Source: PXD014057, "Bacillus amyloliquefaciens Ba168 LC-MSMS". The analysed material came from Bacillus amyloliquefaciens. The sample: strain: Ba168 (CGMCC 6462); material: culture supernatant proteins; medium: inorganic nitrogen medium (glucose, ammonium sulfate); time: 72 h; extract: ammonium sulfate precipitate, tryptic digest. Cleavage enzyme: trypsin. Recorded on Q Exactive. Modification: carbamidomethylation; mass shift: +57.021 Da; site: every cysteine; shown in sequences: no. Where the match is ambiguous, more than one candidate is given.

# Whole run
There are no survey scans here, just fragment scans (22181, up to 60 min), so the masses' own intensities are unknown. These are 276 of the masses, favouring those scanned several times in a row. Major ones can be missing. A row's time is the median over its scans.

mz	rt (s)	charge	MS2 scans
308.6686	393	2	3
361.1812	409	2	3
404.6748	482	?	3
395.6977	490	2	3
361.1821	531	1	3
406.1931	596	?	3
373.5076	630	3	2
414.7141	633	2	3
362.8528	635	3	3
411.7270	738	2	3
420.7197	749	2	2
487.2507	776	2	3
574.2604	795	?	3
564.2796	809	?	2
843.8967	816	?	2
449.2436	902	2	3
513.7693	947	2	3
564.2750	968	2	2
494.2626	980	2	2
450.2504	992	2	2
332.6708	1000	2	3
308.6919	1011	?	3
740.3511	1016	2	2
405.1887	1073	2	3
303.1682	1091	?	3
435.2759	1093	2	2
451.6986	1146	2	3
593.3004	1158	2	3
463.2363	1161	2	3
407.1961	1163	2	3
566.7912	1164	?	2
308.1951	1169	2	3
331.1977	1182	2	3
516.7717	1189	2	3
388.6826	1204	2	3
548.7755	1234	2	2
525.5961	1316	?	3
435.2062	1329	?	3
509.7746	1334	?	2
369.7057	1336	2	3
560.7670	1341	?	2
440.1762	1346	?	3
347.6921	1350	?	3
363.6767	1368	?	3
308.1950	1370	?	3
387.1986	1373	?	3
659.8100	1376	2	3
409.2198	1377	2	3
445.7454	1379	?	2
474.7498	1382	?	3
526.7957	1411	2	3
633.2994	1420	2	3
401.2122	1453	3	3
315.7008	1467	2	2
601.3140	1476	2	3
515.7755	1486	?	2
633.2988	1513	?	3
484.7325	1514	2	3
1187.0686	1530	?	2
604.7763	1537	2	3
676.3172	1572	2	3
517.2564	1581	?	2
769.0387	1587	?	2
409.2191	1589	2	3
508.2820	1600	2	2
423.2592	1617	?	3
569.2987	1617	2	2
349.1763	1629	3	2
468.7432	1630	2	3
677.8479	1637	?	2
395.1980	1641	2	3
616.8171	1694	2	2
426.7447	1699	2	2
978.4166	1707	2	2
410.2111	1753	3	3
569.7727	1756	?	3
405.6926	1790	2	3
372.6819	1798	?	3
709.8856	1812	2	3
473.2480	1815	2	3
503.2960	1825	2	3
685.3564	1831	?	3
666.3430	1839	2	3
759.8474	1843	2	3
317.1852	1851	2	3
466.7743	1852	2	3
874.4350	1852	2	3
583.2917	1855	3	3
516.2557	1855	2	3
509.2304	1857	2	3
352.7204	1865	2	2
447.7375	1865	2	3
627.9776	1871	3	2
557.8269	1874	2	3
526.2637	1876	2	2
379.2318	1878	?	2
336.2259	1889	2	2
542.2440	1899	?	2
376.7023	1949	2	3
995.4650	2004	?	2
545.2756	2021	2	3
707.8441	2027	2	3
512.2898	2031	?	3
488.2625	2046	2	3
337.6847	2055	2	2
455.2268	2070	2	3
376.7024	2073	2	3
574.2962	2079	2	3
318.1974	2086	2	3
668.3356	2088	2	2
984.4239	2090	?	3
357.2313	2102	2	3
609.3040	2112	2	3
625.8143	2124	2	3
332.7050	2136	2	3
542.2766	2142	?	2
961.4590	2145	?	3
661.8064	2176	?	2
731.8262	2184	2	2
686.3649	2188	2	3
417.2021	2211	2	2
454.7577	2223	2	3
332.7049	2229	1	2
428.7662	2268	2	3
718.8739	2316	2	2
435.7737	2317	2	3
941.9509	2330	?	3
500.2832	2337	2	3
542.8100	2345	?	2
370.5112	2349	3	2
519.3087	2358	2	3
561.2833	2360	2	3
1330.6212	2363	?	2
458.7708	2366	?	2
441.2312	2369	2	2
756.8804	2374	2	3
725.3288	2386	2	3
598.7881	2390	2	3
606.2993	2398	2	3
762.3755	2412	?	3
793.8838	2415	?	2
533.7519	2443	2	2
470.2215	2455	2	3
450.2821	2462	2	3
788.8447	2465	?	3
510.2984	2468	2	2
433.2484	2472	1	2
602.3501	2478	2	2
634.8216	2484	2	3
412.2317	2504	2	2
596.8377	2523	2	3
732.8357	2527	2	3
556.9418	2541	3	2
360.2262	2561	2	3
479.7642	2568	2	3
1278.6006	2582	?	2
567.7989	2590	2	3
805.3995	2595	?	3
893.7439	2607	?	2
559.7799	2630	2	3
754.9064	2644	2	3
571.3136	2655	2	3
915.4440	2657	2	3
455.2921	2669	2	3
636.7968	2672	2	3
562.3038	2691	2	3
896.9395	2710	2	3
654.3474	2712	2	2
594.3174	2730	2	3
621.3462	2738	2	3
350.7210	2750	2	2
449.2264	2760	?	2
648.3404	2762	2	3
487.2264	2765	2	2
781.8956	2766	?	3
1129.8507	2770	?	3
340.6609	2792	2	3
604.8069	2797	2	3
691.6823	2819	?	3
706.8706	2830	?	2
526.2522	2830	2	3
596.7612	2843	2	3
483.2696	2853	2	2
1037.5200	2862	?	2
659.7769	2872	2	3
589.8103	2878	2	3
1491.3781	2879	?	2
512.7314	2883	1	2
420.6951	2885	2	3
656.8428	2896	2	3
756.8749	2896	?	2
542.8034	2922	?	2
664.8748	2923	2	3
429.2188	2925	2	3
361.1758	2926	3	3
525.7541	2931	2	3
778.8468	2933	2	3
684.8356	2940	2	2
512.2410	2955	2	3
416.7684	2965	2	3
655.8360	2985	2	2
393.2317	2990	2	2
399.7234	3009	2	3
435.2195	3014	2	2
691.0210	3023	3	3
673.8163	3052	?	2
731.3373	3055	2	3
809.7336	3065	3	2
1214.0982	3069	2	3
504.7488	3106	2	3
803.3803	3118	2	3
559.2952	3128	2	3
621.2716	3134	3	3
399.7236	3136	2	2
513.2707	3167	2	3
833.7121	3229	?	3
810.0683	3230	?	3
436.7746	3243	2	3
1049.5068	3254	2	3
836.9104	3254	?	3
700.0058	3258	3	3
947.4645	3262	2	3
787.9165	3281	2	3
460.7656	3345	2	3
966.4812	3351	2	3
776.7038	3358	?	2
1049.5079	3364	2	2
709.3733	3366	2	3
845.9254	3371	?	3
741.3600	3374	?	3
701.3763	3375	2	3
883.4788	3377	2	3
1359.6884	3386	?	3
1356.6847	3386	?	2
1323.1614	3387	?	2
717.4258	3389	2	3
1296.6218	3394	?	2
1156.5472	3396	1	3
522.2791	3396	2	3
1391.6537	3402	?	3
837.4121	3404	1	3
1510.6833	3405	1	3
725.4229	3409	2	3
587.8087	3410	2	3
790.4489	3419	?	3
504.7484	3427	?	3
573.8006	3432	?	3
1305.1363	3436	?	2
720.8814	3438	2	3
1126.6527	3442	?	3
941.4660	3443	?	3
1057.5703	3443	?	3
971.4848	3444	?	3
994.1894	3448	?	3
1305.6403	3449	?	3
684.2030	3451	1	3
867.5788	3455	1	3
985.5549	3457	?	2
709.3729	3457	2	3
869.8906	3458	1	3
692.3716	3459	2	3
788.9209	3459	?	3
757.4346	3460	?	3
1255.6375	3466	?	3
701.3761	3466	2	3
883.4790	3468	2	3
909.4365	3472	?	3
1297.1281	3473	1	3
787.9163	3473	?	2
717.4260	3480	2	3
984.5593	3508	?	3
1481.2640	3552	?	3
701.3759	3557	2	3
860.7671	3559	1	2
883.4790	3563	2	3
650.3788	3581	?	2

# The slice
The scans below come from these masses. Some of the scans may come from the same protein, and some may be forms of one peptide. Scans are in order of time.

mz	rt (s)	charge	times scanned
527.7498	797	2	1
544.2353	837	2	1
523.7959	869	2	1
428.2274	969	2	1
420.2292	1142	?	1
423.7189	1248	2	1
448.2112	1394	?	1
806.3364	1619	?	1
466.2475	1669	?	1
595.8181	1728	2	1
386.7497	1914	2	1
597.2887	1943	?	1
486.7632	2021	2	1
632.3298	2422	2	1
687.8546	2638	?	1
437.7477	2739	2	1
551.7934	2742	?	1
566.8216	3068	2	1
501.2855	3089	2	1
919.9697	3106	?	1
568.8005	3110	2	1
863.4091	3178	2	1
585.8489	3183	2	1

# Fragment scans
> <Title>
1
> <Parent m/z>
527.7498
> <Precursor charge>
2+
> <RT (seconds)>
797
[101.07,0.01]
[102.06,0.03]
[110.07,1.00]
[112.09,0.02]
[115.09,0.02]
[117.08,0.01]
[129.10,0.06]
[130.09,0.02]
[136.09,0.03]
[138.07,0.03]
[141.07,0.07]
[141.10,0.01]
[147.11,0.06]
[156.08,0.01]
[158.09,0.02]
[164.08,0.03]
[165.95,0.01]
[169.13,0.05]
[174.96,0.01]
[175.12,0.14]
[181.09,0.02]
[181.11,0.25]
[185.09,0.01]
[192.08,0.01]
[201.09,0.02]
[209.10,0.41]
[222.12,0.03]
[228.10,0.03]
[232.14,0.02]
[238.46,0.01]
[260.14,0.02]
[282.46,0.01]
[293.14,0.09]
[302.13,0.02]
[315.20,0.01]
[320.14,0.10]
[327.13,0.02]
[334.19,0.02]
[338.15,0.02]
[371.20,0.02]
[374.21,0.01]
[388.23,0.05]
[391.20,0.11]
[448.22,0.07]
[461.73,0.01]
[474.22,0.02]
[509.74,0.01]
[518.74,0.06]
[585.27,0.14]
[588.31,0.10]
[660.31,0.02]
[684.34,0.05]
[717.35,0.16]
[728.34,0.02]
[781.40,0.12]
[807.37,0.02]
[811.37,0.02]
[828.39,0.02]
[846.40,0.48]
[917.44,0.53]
Rank 1: HAEEAENVR (prob. 0.99)
From: SDR family oxidoreductase (PV946_01845, A0AAP3YBB0)
Explained peaks:
imm H 110.07
y8 917.44
y7 846.40
b2 209.10
a2 181.11
y6 717.35
y1 175.12
y5 588.31
b3-H2O 320.14
precursor-H2O(2+) 518.74
y3 388.23
imm E 102.06
y1-NH3 158.09
b3 338.15
y7-H2O 828.39
imm R-NH3 112.09
y3-NH3 371.20
int. AE 201.09

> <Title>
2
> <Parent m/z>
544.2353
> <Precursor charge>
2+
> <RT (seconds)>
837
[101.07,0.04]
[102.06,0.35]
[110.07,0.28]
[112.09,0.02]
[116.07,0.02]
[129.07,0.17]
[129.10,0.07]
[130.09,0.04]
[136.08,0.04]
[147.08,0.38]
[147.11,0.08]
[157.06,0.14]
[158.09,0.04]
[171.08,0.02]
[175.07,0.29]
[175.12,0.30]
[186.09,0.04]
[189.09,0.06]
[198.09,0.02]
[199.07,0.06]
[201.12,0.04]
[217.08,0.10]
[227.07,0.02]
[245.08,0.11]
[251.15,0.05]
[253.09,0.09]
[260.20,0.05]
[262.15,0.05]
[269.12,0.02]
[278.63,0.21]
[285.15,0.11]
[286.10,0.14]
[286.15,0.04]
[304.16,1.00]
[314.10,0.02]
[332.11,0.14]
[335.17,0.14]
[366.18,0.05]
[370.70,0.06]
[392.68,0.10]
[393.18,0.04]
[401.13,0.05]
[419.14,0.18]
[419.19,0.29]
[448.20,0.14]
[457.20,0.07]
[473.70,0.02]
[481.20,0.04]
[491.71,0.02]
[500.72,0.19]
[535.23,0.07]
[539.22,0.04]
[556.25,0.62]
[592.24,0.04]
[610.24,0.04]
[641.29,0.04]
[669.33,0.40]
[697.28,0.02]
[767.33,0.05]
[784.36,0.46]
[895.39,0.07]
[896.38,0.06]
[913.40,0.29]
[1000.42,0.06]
Rank 1: SSEDLHDER (prob. 0.99)
From: Cytidine deaminase (PV946_02700, A0AAP3YBI6)
Explained peaks:
y2 304.16
y4 556.25
y6 784.36
y5 669.33
a2 147.08
imm E 102.06
y1 175.12
y7 913.40
y3 419.19
b2 175.07
imm H 110.07
y4(2+) 278.63
y8(2+) 500.72
b4 419.14
y5(2+) 335.17
b2-H2O 157.06
b3-H2O 286.10
y7-H2O(2+) 448.20
int. SED 332.11
int. ED 245.08
y6(2+) 392.68
int. SE 217.08
int. HD 253.09
precursor-H2O(2+) 535.23
y7-H2O 895.39
y7(2+) 457.20
int. SE-CO 189.09
y8 1000.42
int. SE-H2O 199.07
y7-NH3 896.38
int. DLH 366.18
b4-H2O 401.13
int. LH 251.15
y6-NH3 767.33
y4-NH3 539.22
y1-NH3 158.09
int. DLHD 481.20
y2-H2O 286.15
imm R-NH3 112.09
y8-H2O(2+) 491.71
int. ED-H2O 227.07
int. SED-H2O 314.10

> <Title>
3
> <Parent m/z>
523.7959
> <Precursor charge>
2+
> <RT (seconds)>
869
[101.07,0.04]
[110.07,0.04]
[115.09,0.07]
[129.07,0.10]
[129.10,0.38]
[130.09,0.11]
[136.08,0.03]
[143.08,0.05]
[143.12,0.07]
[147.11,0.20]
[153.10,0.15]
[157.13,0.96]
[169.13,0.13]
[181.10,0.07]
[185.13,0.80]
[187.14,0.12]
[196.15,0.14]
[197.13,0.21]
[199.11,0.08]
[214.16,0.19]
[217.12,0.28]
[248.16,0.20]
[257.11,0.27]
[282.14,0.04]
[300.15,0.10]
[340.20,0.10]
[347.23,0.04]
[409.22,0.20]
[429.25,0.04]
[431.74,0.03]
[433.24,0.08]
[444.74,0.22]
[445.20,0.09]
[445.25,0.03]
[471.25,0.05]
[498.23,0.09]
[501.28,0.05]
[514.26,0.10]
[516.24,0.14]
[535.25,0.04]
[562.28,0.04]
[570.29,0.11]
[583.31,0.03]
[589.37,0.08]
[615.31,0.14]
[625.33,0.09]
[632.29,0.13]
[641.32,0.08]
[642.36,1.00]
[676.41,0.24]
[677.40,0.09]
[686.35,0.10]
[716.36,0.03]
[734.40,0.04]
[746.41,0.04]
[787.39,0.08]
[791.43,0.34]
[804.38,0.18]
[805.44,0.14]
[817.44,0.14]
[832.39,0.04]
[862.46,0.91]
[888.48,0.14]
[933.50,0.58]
Rank 1: unidentified

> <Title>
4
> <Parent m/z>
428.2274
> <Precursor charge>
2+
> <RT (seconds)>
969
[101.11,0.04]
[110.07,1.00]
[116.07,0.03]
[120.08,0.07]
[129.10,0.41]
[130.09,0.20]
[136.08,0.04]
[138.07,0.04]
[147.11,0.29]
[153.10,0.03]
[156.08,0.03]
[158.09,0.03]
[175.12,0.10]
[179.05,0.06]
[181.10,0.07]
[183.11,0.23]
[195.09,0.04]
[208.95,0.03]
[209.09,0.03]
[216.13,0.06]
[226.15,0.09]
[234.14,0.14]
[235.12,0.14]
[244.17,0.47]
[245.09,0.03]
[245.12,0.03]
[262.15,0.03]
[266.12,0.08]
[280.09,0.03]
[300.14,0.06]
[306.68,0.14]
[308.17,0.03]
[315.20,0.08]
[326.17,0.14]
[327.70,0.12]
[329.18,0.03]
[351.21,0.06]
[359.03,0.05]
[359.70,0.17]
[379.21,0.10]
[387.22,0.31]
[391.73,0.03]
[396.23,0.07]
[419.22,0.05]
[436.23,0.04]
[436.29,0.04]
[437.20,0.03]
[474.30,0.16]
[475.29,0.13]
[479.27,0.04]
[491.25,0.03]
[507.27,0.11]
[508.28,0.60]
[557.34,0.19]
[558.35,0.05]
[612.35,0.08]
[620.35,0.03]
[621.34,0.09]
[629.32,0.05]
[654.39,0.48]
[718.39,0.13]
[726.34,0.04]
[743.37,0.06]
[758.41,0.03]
Rank 1: HPM(ox)LVSR (prob. 0.99)
From: ATP synthase gamma chain (atpG, A0A0D7XMK1)
Explained peaks:
imm H 110.07
y6-CH4SO 654.39
y5-CH4SO 557.34
y6(2+) 359.70
y4 474.30
b2 235.12
y6 718.39
y6-CH4SO(2+) 327.70
y1 175.12
y5 621.34
precursor-CH4SO(2+) 396.23
precursor-H2O(2+) 419.22
y1-NH3 158.09
y2-NH3 245.12
y2 262.15

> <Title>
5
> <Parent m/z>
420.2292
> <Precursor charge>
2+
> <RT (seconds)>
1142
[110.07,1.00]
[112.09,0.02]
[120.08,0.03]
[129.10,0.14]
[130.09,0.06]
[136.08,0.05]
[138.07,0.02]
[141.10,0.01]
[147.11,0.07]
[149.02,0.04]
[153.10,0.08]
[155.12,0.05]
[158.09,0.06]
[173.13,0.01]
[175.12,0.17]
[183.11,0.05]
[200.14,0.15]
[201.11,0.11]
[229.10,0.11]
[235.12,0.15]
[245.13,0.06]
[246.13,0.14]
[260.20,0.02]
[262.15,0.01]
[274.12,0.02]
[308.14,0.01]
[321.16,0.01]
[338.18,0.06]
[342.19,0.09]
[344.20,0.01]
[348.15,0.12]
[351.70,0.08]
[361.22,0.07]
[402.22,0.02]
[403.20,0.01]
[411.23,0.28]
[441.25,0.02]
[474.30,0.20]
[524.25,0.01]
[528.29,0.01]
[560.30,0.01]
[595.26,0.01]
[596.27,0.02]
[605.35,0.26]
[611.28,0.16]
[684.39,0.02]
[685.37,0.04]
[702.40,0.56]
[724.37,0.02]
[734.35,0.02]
Against scan 4, this peptide measures about 16.00 Da lighter. Shared peaks include that scan's b2, y1, y2 and y4. Moved by the same mass, divided by the ion's charge: scan 4's y5 to 605.35, y6 to 702.40, y6(2+) to 351.70.
Rank 1: HPMLVSR (prob. 0.90)
From: ATP synthase gamma chain (atpG, A0A0D7XMK1)
Explained peaks:
imm H 110.07
y6 702.40
precursor-H2O(2+) 411.23
y5 605.35
y4 474.30
y1 175.12
b2 235.12
b3-H2O 348.15
int. PM 229.10
int. PM-CO 201.11
int. PML 342.19
y6(2+) 351.70
y3 361.22
y2-NH3 245.13
y1-NH3 158.09
y6-NH3 685.37
int. PMLV 441.25
y6-H2O 684.39
imm R-NH3 112.09
y2 262.15
b5-H2O 560.30
y3-NH3 344.20
int. PMLVS 528.29

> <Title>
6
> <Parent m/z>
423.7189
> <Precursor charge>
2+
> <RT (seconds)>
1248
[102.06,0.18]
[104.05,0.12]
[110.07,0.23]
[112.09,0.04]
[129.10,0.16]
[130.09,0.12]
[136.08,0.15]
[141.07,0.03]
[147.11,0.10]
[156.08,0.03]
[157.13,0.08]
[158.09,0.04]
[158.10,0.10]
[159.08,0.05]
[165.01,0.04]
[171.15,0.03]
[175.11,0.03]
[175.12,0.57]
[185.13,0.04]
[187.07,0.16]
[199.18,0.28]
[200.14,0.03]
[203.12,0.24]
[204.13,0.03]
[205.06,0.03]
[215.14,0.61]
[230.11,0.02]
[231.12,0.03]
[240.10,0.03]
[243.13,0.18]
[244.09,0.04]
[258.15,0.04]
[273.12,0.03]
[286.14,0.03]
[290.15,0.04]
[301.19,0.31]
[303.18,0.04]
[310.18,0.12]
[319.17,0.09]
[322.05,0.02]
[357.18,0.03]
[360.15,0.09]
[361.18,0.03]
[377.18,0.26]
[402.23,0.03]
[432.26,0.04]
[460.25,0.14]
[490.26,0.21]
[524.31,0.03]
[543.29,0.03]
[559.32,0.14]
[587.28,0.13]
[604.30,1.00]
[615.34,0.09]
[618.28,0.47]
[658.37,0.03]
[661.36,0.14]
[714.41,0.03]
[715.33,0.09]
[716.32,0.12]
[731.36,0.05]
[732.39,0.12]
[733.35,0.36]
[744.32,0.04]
Rank 1: LENLSDR (prob. 0.99)
From: Anti-sigma factor antagonist (rsbV, A0A9Q3QJV2)
Explained peaks:
y5 604.30
a2 215.14
y1 175.12
y6 733.35
y3 377.18
y4 490.26
imm E 102.06
b2 243.13
y5-NH3 587.28
y6-NH3 716.32
y6-H2O 715.33
y3-NH3 360.15
y1-NH3 158.09
int. EN 244.09
y2 290.15
imm R-NH3 112.09
y2-NH3 273.12
b3 357.18

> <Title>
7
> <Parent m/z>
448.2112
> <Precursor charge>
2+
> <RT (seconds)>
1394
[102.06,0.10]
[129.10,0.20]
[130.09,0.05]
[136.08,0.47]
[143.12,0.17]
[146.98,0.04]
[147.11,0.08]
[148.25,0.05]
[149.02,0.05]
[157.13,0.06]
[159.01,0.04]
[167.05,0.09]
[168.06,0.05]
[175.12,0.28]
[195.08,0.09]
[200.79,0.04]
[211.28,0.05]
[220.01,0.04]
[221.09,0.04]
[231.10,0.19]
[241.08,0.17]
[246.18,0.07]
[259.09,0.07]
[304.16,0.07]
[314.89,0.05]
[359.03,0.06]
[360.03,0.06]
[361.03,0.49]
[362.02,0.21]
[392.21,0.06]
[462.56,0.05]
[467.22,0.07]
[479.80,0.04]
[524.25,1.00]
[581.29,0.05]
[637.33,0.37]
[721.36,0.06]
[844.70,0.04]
Rank 1: EEIGYER (prob. 0.99)
From: tRNA-binding protein (BKP66_10905, A0AAP7TAF1)
Explained peaks:
y4 524.25
imm Y 136.08
y5 637.33
y1 175.12
a2 231.10
b2-H2O 241.08
a1 102.06
y3 467.22
b2 259.09
y2 304.16
int. GY 221.09

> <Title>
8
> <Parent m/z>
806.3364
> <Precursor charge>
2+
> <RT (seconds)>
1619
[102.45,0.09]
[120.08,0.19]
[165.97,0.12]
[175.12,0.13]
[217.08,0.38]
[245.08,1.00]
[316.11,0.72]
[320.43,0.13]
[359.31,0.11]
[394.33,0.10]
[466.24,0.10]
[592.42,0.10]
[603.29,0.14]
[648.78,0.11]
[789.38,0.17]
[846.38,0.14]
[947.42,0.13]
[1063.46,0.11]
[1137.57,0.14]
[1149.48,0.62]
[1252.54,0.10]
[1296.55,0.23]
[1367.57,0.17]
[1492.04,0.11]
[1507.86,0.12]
Rank 1: DEAFSDTNEHQYR (prob. 0.99)
From: YunG (PV946_17950, A0AAP3YIC6)
Explained peaks:
b2 245.08
b3 316.11
y9 1149.48
a2 217.08
y10 1296.55
imm F 120.08
y11 1367.57
y4 603.29
y6 846.38
y7 947.42
y1 175.12
y10(2+) 648.78
y3 466.24

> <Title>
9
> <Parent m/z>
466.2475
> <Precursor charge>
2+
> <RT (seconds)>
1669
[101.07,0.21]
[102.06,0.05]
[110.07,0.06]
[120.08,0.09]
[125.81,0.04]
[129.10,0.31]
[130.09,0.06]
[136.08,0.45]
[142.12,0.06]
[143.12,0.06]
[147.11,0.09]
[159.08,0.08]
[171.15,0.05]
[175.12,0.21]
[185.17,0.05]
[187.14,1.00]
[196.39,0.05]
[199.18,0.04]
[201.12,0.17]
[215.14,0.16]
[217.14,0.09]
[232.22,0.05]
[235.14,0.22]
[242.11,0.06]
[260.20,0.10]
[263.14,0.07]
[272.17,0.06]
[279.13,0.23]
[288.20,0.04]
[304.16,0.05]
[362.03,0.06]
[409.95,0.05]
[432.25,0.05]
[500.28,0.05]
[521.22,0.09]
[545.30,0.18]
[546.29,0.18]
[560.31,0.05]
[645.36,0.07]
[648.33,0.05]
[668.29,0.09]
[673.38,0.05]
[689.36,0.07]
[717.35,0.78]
Rank 1: TIGDLQER (prob. 0.80) or another sequence or form (prob. 0.20)
From: Cytochrome d oxidase subunit II (A0A291R8W6), if the peptide is right
Explained peaks:
a2 187.14
y6 717.35
imm Q 101.07
y1 175.12
y4 545.30
b2 215.14
imm E 102.06
y2 304.16

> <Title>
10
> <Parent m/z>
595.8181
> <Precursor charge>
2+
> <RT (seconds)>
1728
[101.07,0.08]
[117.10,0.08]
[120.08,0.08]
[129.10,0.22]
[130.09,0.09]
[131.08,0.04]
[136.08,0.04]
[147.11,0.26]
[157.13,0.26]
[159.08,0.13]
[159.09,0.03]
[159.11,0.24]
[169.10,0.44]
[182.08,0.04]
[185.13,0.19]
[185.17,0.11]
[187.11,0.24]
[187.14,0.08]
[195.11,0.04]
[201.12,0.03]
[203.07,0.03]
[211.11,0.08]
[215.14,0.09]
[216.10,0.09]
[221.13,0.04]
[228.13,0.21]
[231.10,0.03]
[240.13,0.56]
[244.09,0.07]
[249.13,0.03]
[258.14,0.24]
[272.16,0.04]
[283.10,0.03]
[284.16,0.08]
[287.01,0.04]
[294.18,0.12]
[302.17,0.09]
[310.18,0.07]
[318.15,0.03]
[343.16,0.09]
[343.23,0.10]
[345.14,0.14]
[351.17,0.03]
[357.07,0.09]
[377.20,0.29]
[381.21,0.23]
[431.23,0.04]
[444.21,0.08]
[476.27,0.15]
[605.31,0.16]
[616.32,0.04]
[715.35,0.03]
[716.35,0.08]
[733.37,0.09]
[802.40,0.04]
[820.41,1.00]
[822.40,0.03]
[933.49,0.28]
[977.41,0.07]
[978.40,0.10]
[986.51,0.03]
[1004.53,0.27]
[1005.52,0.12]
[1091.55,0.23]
Rank 1: VSAISQEVTEK (prob. 0.99)
From: ATP synthase gamma chain (atpG, A0A0D7XMK1)
Explained peaks:
y7 820.41
b3-H2O 240.13
b2-H2O 169.10
y3 377.20
y8 933.49
y9 1004.53
int. AI-CO 157.13
y1 147.11
a2 159.11
b3 258.14
b2 187.11
y10 1091.55
y1-H2O 129.10
int. AI 185.13
y5 605.31
y4 476.27
int. SQE 345.14
int. SA 159.08
y1-NH3 130.09
y6 733.37
int. SQ 216.10
y6-NH3 716.35
imm Q 101.07
int. SQEV 444.21
y7-H2O 802.40
int. SAI 272.16
int. SA-CO 131.08
b7 715.35
int. IS 201.12
int. TE 231.10
y9-H2O 986.51

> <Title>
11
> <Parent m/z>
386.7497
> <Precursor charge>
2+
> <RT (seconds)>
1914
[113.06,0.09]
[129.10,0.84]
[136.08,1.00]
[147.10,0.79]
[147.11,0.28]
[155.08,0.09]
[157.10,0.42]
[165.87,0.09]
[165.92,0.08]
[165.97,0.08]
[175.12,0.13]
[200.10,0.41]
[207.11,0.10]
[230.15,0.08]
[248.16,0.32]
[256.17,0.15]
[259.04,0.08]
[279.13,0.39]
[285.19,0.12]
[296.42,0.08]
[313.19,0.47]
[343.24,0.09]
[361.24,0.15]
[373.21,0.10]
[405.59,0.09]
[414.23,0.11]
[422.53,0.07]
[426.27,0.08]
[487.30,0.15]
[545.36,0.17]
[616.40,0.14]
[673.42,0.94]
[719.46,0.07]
Rank 1: VGAALLTK (prob. 0.99)
From: Cytidine deaminase (PV946_02700, A0AAP3YBI6)
Explained peaks:
y7 673.42
a2 129.10
int. GAAL 313.19
b2 157.10
int. GAA 200.10
y2 248.16
y1 147.11
y5 545.36
y3 361.24
int. AAL 256.17
y6 616.40
y2-H2O 230.15

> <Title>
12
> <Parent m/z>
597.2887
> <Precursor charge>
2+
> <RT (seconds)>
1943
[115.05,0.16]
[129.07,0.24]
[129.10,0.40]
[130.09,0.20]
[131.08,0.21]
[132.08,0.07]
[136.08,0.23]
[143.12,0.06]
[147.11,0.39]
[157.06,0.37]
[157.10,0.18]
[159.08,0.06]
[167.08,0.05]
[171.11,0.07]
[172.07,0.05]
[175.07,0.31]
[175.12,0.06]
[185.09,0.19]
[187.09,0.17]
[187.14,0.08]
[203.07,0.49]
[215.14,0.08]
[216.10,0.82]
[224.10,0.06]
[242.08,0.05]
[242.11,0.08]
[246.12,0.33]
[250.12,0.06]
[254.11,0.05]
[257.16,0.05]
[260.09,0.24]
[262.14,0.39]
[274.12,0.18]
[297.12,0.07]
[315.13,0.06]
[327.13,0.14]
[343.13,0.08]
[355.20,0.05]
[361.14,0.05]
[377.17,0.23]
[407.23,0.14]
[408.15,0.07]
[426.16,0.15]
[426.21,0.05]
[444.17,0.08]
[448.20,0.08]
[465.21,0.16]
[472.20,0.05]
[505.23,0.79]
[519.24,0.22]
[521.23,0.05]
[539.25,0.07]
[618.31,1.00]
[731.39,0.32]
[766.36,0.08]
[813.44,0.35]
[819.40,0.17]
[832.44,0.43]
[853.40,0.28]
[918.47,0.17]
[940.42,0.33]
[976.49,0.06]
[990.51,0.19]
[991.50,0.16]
Rank 1: SDGTTILGADDK isolated at M+1 (prob. 0.90)
Explained peaks:
y6 618.31
y5 505.23
b2 203.07
y8 832.44
y1-H2O 129.10
y2 262.14
y1 147.11
y7 731.39
a2 175.07
b3 260.09
int. GA 129.07
y3 377.17
int. GT-CO 131.08
y1-NH3 130.09
y10 990.51
y4 448.20
b5-H2O 444.17
b4-H2O 343.13
int. TI-CO 187.14
int. TI 215.14
int. LG 171.11
int. GT 159.08
int. LG-CO 143.12
b4 361.14
b3-H2O 242.08

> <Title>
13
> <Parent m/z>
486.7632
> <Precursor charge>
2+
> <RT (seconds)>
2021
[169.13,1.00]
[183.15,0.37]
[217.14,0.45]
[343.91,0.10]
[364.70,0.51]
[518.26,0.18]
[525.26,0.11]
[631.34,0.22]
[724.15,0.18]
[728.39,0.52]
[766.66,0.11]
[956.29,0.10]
Rank 1: LMPLANEGK (prob. 0.90)
From: Anti-sigma factor antagonist (rsbV, A0A9Q3QJV2)
Explained peaks:
y7 728.39
y7(2+) 364.70
a2 217.14
y6 631.34
y5 518.26

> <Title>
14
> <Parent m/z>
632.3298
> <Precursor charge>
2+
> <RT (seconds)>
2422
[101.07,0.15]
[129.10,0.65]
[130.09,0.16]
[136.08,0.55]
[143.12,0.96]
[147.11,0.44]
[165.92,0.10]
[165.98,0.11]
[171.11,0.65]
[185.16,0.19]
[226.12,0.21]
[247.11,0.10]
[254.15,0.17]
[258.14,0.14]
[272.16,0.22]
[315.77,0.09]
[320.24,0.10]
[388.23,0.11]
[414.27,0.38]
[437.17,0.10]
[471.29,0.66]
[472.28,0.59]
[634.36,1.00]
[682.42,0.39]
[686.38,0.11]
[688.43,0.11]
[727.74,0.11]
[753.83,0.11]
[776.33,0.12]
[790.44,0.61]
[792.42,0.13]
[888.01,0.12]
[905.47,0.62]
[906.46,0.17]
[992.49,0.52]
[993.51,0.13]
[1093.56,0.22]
Rank 1: GLTSDGVYGPAVK (prob. 0.99)
From: N-acetylmuramoyl-L-alanine amidase (PV946_10010, A0AAP3YFC5)
Explained peaks:
y6 634.36
a2 143.12
y5 471.29
b2 171.11
y1-H2O 129.10
y9 905.47
y8 790.44
imm Y 136.08
y1 147.11
y4 414.27
y11 1093.56
b3 272.16
int. GPA 226.12
b3-H2O 254.15
y1-NH3 130.09

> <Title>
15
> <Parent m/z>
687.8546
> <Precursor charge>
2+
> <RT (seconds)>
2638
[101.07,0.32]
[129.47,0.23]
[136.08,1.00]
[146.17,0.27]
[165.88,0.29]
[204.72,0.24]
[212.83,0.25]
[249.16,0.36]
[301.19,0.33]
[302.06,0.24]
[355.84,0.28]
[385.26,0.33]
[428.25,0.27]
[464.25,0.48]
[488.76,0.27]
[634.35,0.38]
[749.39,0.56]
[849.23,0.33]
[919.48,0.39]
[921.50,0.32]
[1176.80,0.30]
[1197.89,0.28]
Rank 1: GAVNNGIDGIYGPK (prob. 0.90)
From: N-acetylmuramoyl-L-alanine amidase (PV946_10010, A0AAP3YFC5)
Explained peaks:
imm Y 136.08
y7 749.39
y4 464.25
y9 919.48
y6 634.35
y3 301.19
a2 101.07

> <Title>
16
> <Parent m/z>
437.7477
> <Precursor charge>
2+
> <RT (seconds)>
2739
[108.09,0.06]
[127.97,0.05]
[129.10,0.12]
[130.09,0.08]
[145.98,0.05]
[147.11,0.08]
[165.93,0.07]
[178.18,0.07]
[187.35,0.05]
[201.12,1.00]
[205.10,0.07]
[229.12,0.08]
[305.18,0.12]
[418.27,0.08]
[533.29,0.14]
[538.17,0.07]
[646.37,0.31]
Rank 1: DIIDISAK (prob. 0.99)
From: Anti-sigma factor antagonist (rsbV, A0A9Q3QJV2)
Explained peaks:
a2 201.12
y6 646.37
y5 533.29
y1-H2O 129.10
y3 305.18
b2 229.12
y1 147.11
y1-NH3 130.09
y4 418.27

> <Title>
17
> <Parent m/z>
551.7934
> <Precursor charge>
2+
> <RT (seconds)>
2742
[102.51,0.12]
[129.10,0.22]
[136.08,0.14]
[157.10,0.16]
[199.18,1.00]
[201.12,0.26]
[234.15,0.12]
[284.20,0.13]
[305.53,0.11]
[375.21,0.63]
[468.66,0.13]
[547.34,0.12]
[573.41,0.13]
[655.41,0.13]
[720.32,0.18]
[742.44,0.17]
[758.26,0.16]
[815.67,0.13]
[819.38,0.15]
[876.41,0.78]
Rank 1: LLGVSEEPMK (prob. 0.90)
From: Lactate utilization protein A (lutA, A0AAP3YD81)
Explained peaks:
a2 199.18
y8 876.41
y3 375.21
y1-H2O 129.10
y6 720.32
int. GV 157.10
y7 819.38
b3 284.20

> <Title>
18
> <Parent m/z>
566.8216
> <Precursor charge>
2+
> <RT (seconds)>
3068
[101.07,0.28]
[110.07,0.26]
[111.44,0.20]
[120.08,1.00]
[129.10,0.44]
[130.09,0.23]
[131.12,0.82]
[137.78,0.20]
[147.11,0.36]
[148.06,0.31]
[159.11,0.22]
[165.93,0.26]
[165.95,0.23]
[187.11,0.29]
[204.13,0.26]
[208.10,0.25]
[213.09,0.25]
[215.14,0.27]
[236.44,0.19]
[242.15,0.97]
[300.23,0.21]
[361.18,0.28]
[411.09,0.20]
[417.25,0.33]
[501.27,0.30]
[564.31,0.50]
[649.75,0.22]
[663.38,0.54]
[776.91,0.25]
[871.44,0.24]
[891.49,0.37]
Rank 1: IQEVVFNVGK (prob. 0.99)
From: ATP synthase gamma chain (atpG, A0A0D7XMK1)
Explained peaks:
imm F 120.08
b2 242.15
y6 663.38
y5 564.31
y1-H2O 129.10
y8 891.49
y1 147.11
y4 417.25
y9-H2O(2+) 501.27
y2-NH3 187.11
int. VFN 361.18
imm Q 101.07
y2 204.13
y1-NH3 130.09

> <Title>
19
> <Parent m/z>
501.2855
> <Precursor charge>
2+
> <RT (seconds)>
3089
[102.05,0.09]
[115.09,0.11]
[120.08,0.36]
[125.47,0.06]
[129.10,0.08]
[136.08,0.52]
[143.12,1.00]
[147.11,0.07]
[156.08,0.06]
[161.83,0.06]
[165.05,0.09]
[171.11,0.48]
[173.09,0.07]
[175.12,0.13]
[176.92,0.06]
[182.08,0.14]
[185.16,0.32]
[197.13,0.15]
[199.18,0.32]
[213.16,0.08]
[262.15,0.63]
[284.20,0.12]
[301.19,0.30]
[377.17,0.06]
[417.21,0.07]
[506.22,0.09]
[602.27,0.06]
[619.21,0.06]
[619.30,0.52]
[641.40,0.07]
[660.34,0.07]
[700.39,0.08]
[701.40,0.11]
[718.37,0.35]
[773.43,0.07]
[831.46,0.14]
Rank 1: GILVLEDSR (prob. 0.99)
From: tRNA-binding protein (BKP66_10905, A0AAP7TAF1)
Explained peaks:
a2 143.12
y2 262.15
y5 619.30
b2 171.11
y6 718.37
int. LV-CO 185.16
y7 831.46
y1 175.12
b3 284.20
imm E 102.05
y4 506.22
int. LV 213.16
y5-NH3 602.27
y3 377.17

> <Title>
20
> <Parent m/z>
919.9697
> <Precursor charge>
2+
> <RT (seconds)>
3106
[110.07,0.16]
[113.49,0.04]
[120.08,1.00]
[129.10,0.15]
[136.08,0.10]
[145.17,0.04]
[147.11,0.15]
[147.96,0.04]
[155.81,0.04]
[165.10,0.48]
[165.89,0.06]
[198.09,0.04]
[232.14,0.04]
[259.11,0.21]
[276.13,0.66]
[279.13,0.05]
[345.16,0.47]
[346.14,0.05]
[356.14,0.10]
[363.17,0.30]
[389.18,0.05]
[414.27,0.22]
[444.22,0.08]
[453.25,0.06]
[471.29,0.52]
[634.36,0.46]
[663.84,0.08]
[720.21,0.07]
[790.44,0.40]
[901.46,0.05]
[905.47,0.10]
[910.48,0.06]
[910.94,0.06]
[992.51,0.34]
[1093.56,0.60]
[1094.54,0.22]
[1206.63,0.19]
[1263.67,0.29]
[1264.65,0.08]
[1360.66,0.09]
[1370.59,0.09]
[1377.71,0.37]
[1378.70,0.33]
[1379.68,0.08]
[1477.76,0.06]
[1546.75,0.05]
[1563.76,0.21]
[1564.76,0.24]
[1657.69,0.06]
Compared with scan 14, this peptide measures about 575.28 Da heavier. The peaks in common include scan 14's y1, y4, y5, y6, y8, y9 and y11.
Rank 1: FQSVNGLTSDGVYGPAVK (prob. 0.99)
From: N-acetylmuramoyl-L-alanine amidase (PV946_10010, A0AAP3YFC5)
Explained peaks:
imm F 120.08
b2 276.13
y11 1093.56
y5 471.29
b3-H2O 345.16
y6 634.36
y8 790.44
y14 1377.71
y10 992.51
b3 363.17
y13 1263.67
y4 414.27
b2-NH3 259.11
y12 1206.63
y1-H2O 129.10
y1 147.11
y9 905.47
imm Y 136.08
y14-NH3 1360.66
b4-H2O 444.22
y9(2+) 453.25
b3-NH3 346.14
y16-NH3 1546.75
int. YGPA 389.18

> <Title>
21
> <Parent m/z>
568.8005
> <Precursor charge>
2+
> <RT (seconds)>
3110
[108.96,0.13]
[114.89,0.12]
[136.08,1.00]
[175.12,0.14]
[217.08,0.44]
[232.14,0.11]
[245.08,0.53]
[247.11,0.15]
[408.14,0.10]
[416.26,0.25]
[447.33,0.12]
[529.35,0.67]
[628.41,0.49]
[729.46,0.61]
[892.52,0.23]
Rank 1: DEYTVIAIGR (prob. 0.99)
From: ATP synthase gamma chain (atpG, A0A0D7XMK1)
Explained peaks:
imm Y 136.08
y5 529.35
y7 729.46
b2 245.08
y6 628.41
a2 217.08
y4 416.26
y8 892.52
y1 175.12
y2 232.14
b3 408.14

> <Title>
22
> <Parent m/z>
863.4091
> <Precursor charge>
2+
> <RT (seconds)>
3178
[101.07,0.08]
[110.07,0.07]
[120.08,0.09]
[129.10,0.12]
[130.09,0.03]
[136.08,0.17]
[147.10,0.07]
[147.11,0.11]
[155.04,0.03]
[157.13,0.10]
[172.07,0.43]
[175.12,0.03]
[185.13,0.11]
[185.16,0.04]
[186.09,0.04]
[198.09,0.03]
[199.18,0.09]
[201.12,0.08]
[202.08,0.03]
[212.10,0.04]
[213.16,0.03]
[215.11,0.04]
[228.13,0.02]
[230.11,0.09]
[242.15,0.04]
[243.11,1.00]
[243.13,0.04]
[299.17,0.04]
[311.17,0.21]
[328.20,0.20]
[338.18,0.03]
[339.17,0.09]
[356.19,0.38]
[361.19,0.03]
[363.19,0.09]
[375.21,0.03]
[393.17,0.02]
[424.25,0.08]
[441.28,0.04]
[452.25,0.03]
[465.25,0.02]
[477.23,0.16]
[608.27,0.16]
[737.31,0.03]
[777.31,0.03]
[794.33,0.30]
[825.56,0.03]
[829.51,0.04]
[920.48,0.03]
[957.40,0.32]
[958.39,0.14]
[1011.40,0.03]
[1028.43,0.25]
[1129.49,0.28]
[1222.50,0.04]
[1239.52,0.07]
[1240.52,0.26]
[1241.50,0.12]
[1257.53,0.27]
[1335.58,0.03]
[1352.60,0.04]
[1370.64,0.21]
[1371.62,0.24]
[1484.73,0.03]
Rank 1: GNALIQTAYGEMNSEK (prob. 0.99)
From: Transcription attenuation protein MtrB (mtrB, A0A0D7XU53)
Explained peaks:
b3 243.11
b2 172.07
b4 356.19
y8 957.40
y7 794.33
y10 1129.49
y11 1257.53
y11-NH3 1240.52
y9 1028.43
a4 328.20
imm Y 136.08
y5 608.27
y4 477.23
y1-H2O 129.10
y1 147.11
int. AL 185.13
int. AL-CO 157.13
y3 363.19
int. QT 230.11
b4-NH3 339.17
imm Q 101.07
y11-H2O 1239.52
int. NA 186.09
int. IQ 242.15
int. NAL 299.17
a3 215.11
int. QT-H2O 212.10
y1-NH3 130.09
b5-NH3 452.25
int. NS 202.08
b2-NH3 155.04
b4-H2O 338.18
y9-NH3 1011.40
y7-NH3 777.31
y6 737.31
int. TAYG 393.17

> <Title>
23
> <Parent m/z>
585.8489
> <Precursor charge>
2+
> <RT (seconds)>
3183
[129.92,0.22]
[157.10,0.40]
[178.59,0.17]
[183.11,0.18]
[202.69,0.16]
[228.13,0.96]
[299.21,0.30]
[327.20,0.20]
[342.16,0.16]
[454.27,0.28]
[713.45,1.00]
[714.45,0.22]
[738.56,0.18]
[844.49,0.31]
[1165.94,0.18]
Rank 1: VGAVMPSGLVIK (prob. 0.90)
From: tRNA-binding protein (BKP66_10905, A0AAP7TAF1)
Explained peaks:
y7 713.45
b3 228.13
b2 157.10
a4 299.21
int. PSGLV 454.27
b4 327.20

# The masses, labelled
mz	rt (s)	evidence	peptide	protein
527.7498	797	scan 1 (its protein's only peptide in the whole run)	HAEEAENVR	SDR family oxidoreductase (A0AAP3YBB0) (rests on one peptide)
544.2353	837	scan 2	SSEDLHDER	Cytidine deaminase (A0AAP3YBI6)
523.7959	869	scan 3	unknown	-
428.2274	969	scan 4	HPM(ox)LVSR	atpG
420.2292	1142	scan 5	HPMLVSR	atpG
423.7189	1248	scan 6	LENLSDR	rsbV
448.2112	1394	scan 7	EEIGYER	tRNA-binding protein (A0AAP7TAF1)
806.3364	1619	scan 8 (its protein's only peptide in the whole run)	DEAFSDTNEHQYR	YunG (A0AAP3YIC6) (rests on one peptide)
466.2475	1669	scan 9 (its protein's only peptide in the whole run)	TIGDLQER (uncertain)	Cytochrome d oxidase subunit II (A0A291R8W6), if the peptide is right (rests on one peptide)
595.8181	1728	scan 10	VSAISQEVTEK	atpG
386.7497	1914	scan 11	VGAALLTK	Cytidine deaminase (A0AAP3YBI6)
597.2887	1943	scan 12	SDGTTILGADDK isolated at M+1	-
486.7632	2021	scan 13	LMPLANEGK	rsbV
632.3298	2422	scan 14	GLTSDGVYGPAVK	N-acetylmuramoyl-L-alanine amidase (A0AAP3YFC5)
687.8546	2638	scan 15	GAVNNGIDGIYGPK	N-acetylmuramoyl-L-alanine amidase (A0AAP3YFC5)
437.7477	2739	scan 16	DIIDISAK	rsbV
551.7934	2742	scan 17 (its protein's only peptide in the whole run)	LLGVSEEPMK	lutA (rests on one peptide)
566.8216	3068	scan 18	IQEVVFNVGK	atpG
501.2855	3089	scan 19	GILVLEDSR	tRNA-binding protein (A0AAP7TAF1)
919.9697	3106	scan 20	FQSVNGLTSDGVYGPAVK	N-acetylmuramoyl-L-alanine amidase (A0AAP3YFC5)
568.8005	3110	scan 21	DEYTVIAIGR	atpG
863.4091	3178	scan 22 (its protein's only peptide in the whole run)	GNALIQTAYGEMNSEK	mtrB (rests on one peptide)
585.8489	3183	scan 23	VGAVMPSGLVIK	tRNA-binding protein (A0AAP7TAF1)

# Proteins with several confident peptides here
- Scans 2 and 11: 2 peptides of Cytidine deaminase (PV946_02700, A0AAP3YBI6). These scans cover residues 26-33 and 126-134 of its 136 residues.
- Scans 4, 5, 10, 18 and 21: 4 peptides of ATP synthase gamma chain (atpG, A0A0D7XMK1). These scans cover residues 49-58, 65-71, 111-120 and 176-186 of its 287 residues.
- Scans 6, 13 and 16: 3 peptides of Anti-sigma factor antagonist (rsbV, A0A9Q3QJV2). These scans cover residues 34-42, 78-84 and 96-103 of its 109 residues.
- Scans 7, 19 and 23: 3 peptides of tRNA-binding protein (BKP66_10905, A0AAP7TAF1). These scans cover residues 24-30, 145-156 and 185-193 of its 201 residues.
- Scans 14, 15 and 20: 3 peptides of N-acetylmuramoyl-L-alanine amidase (PV946_10010, A0AAP3YFC5). These scans cover residues 247-260 and 268-285 of its 292 residues.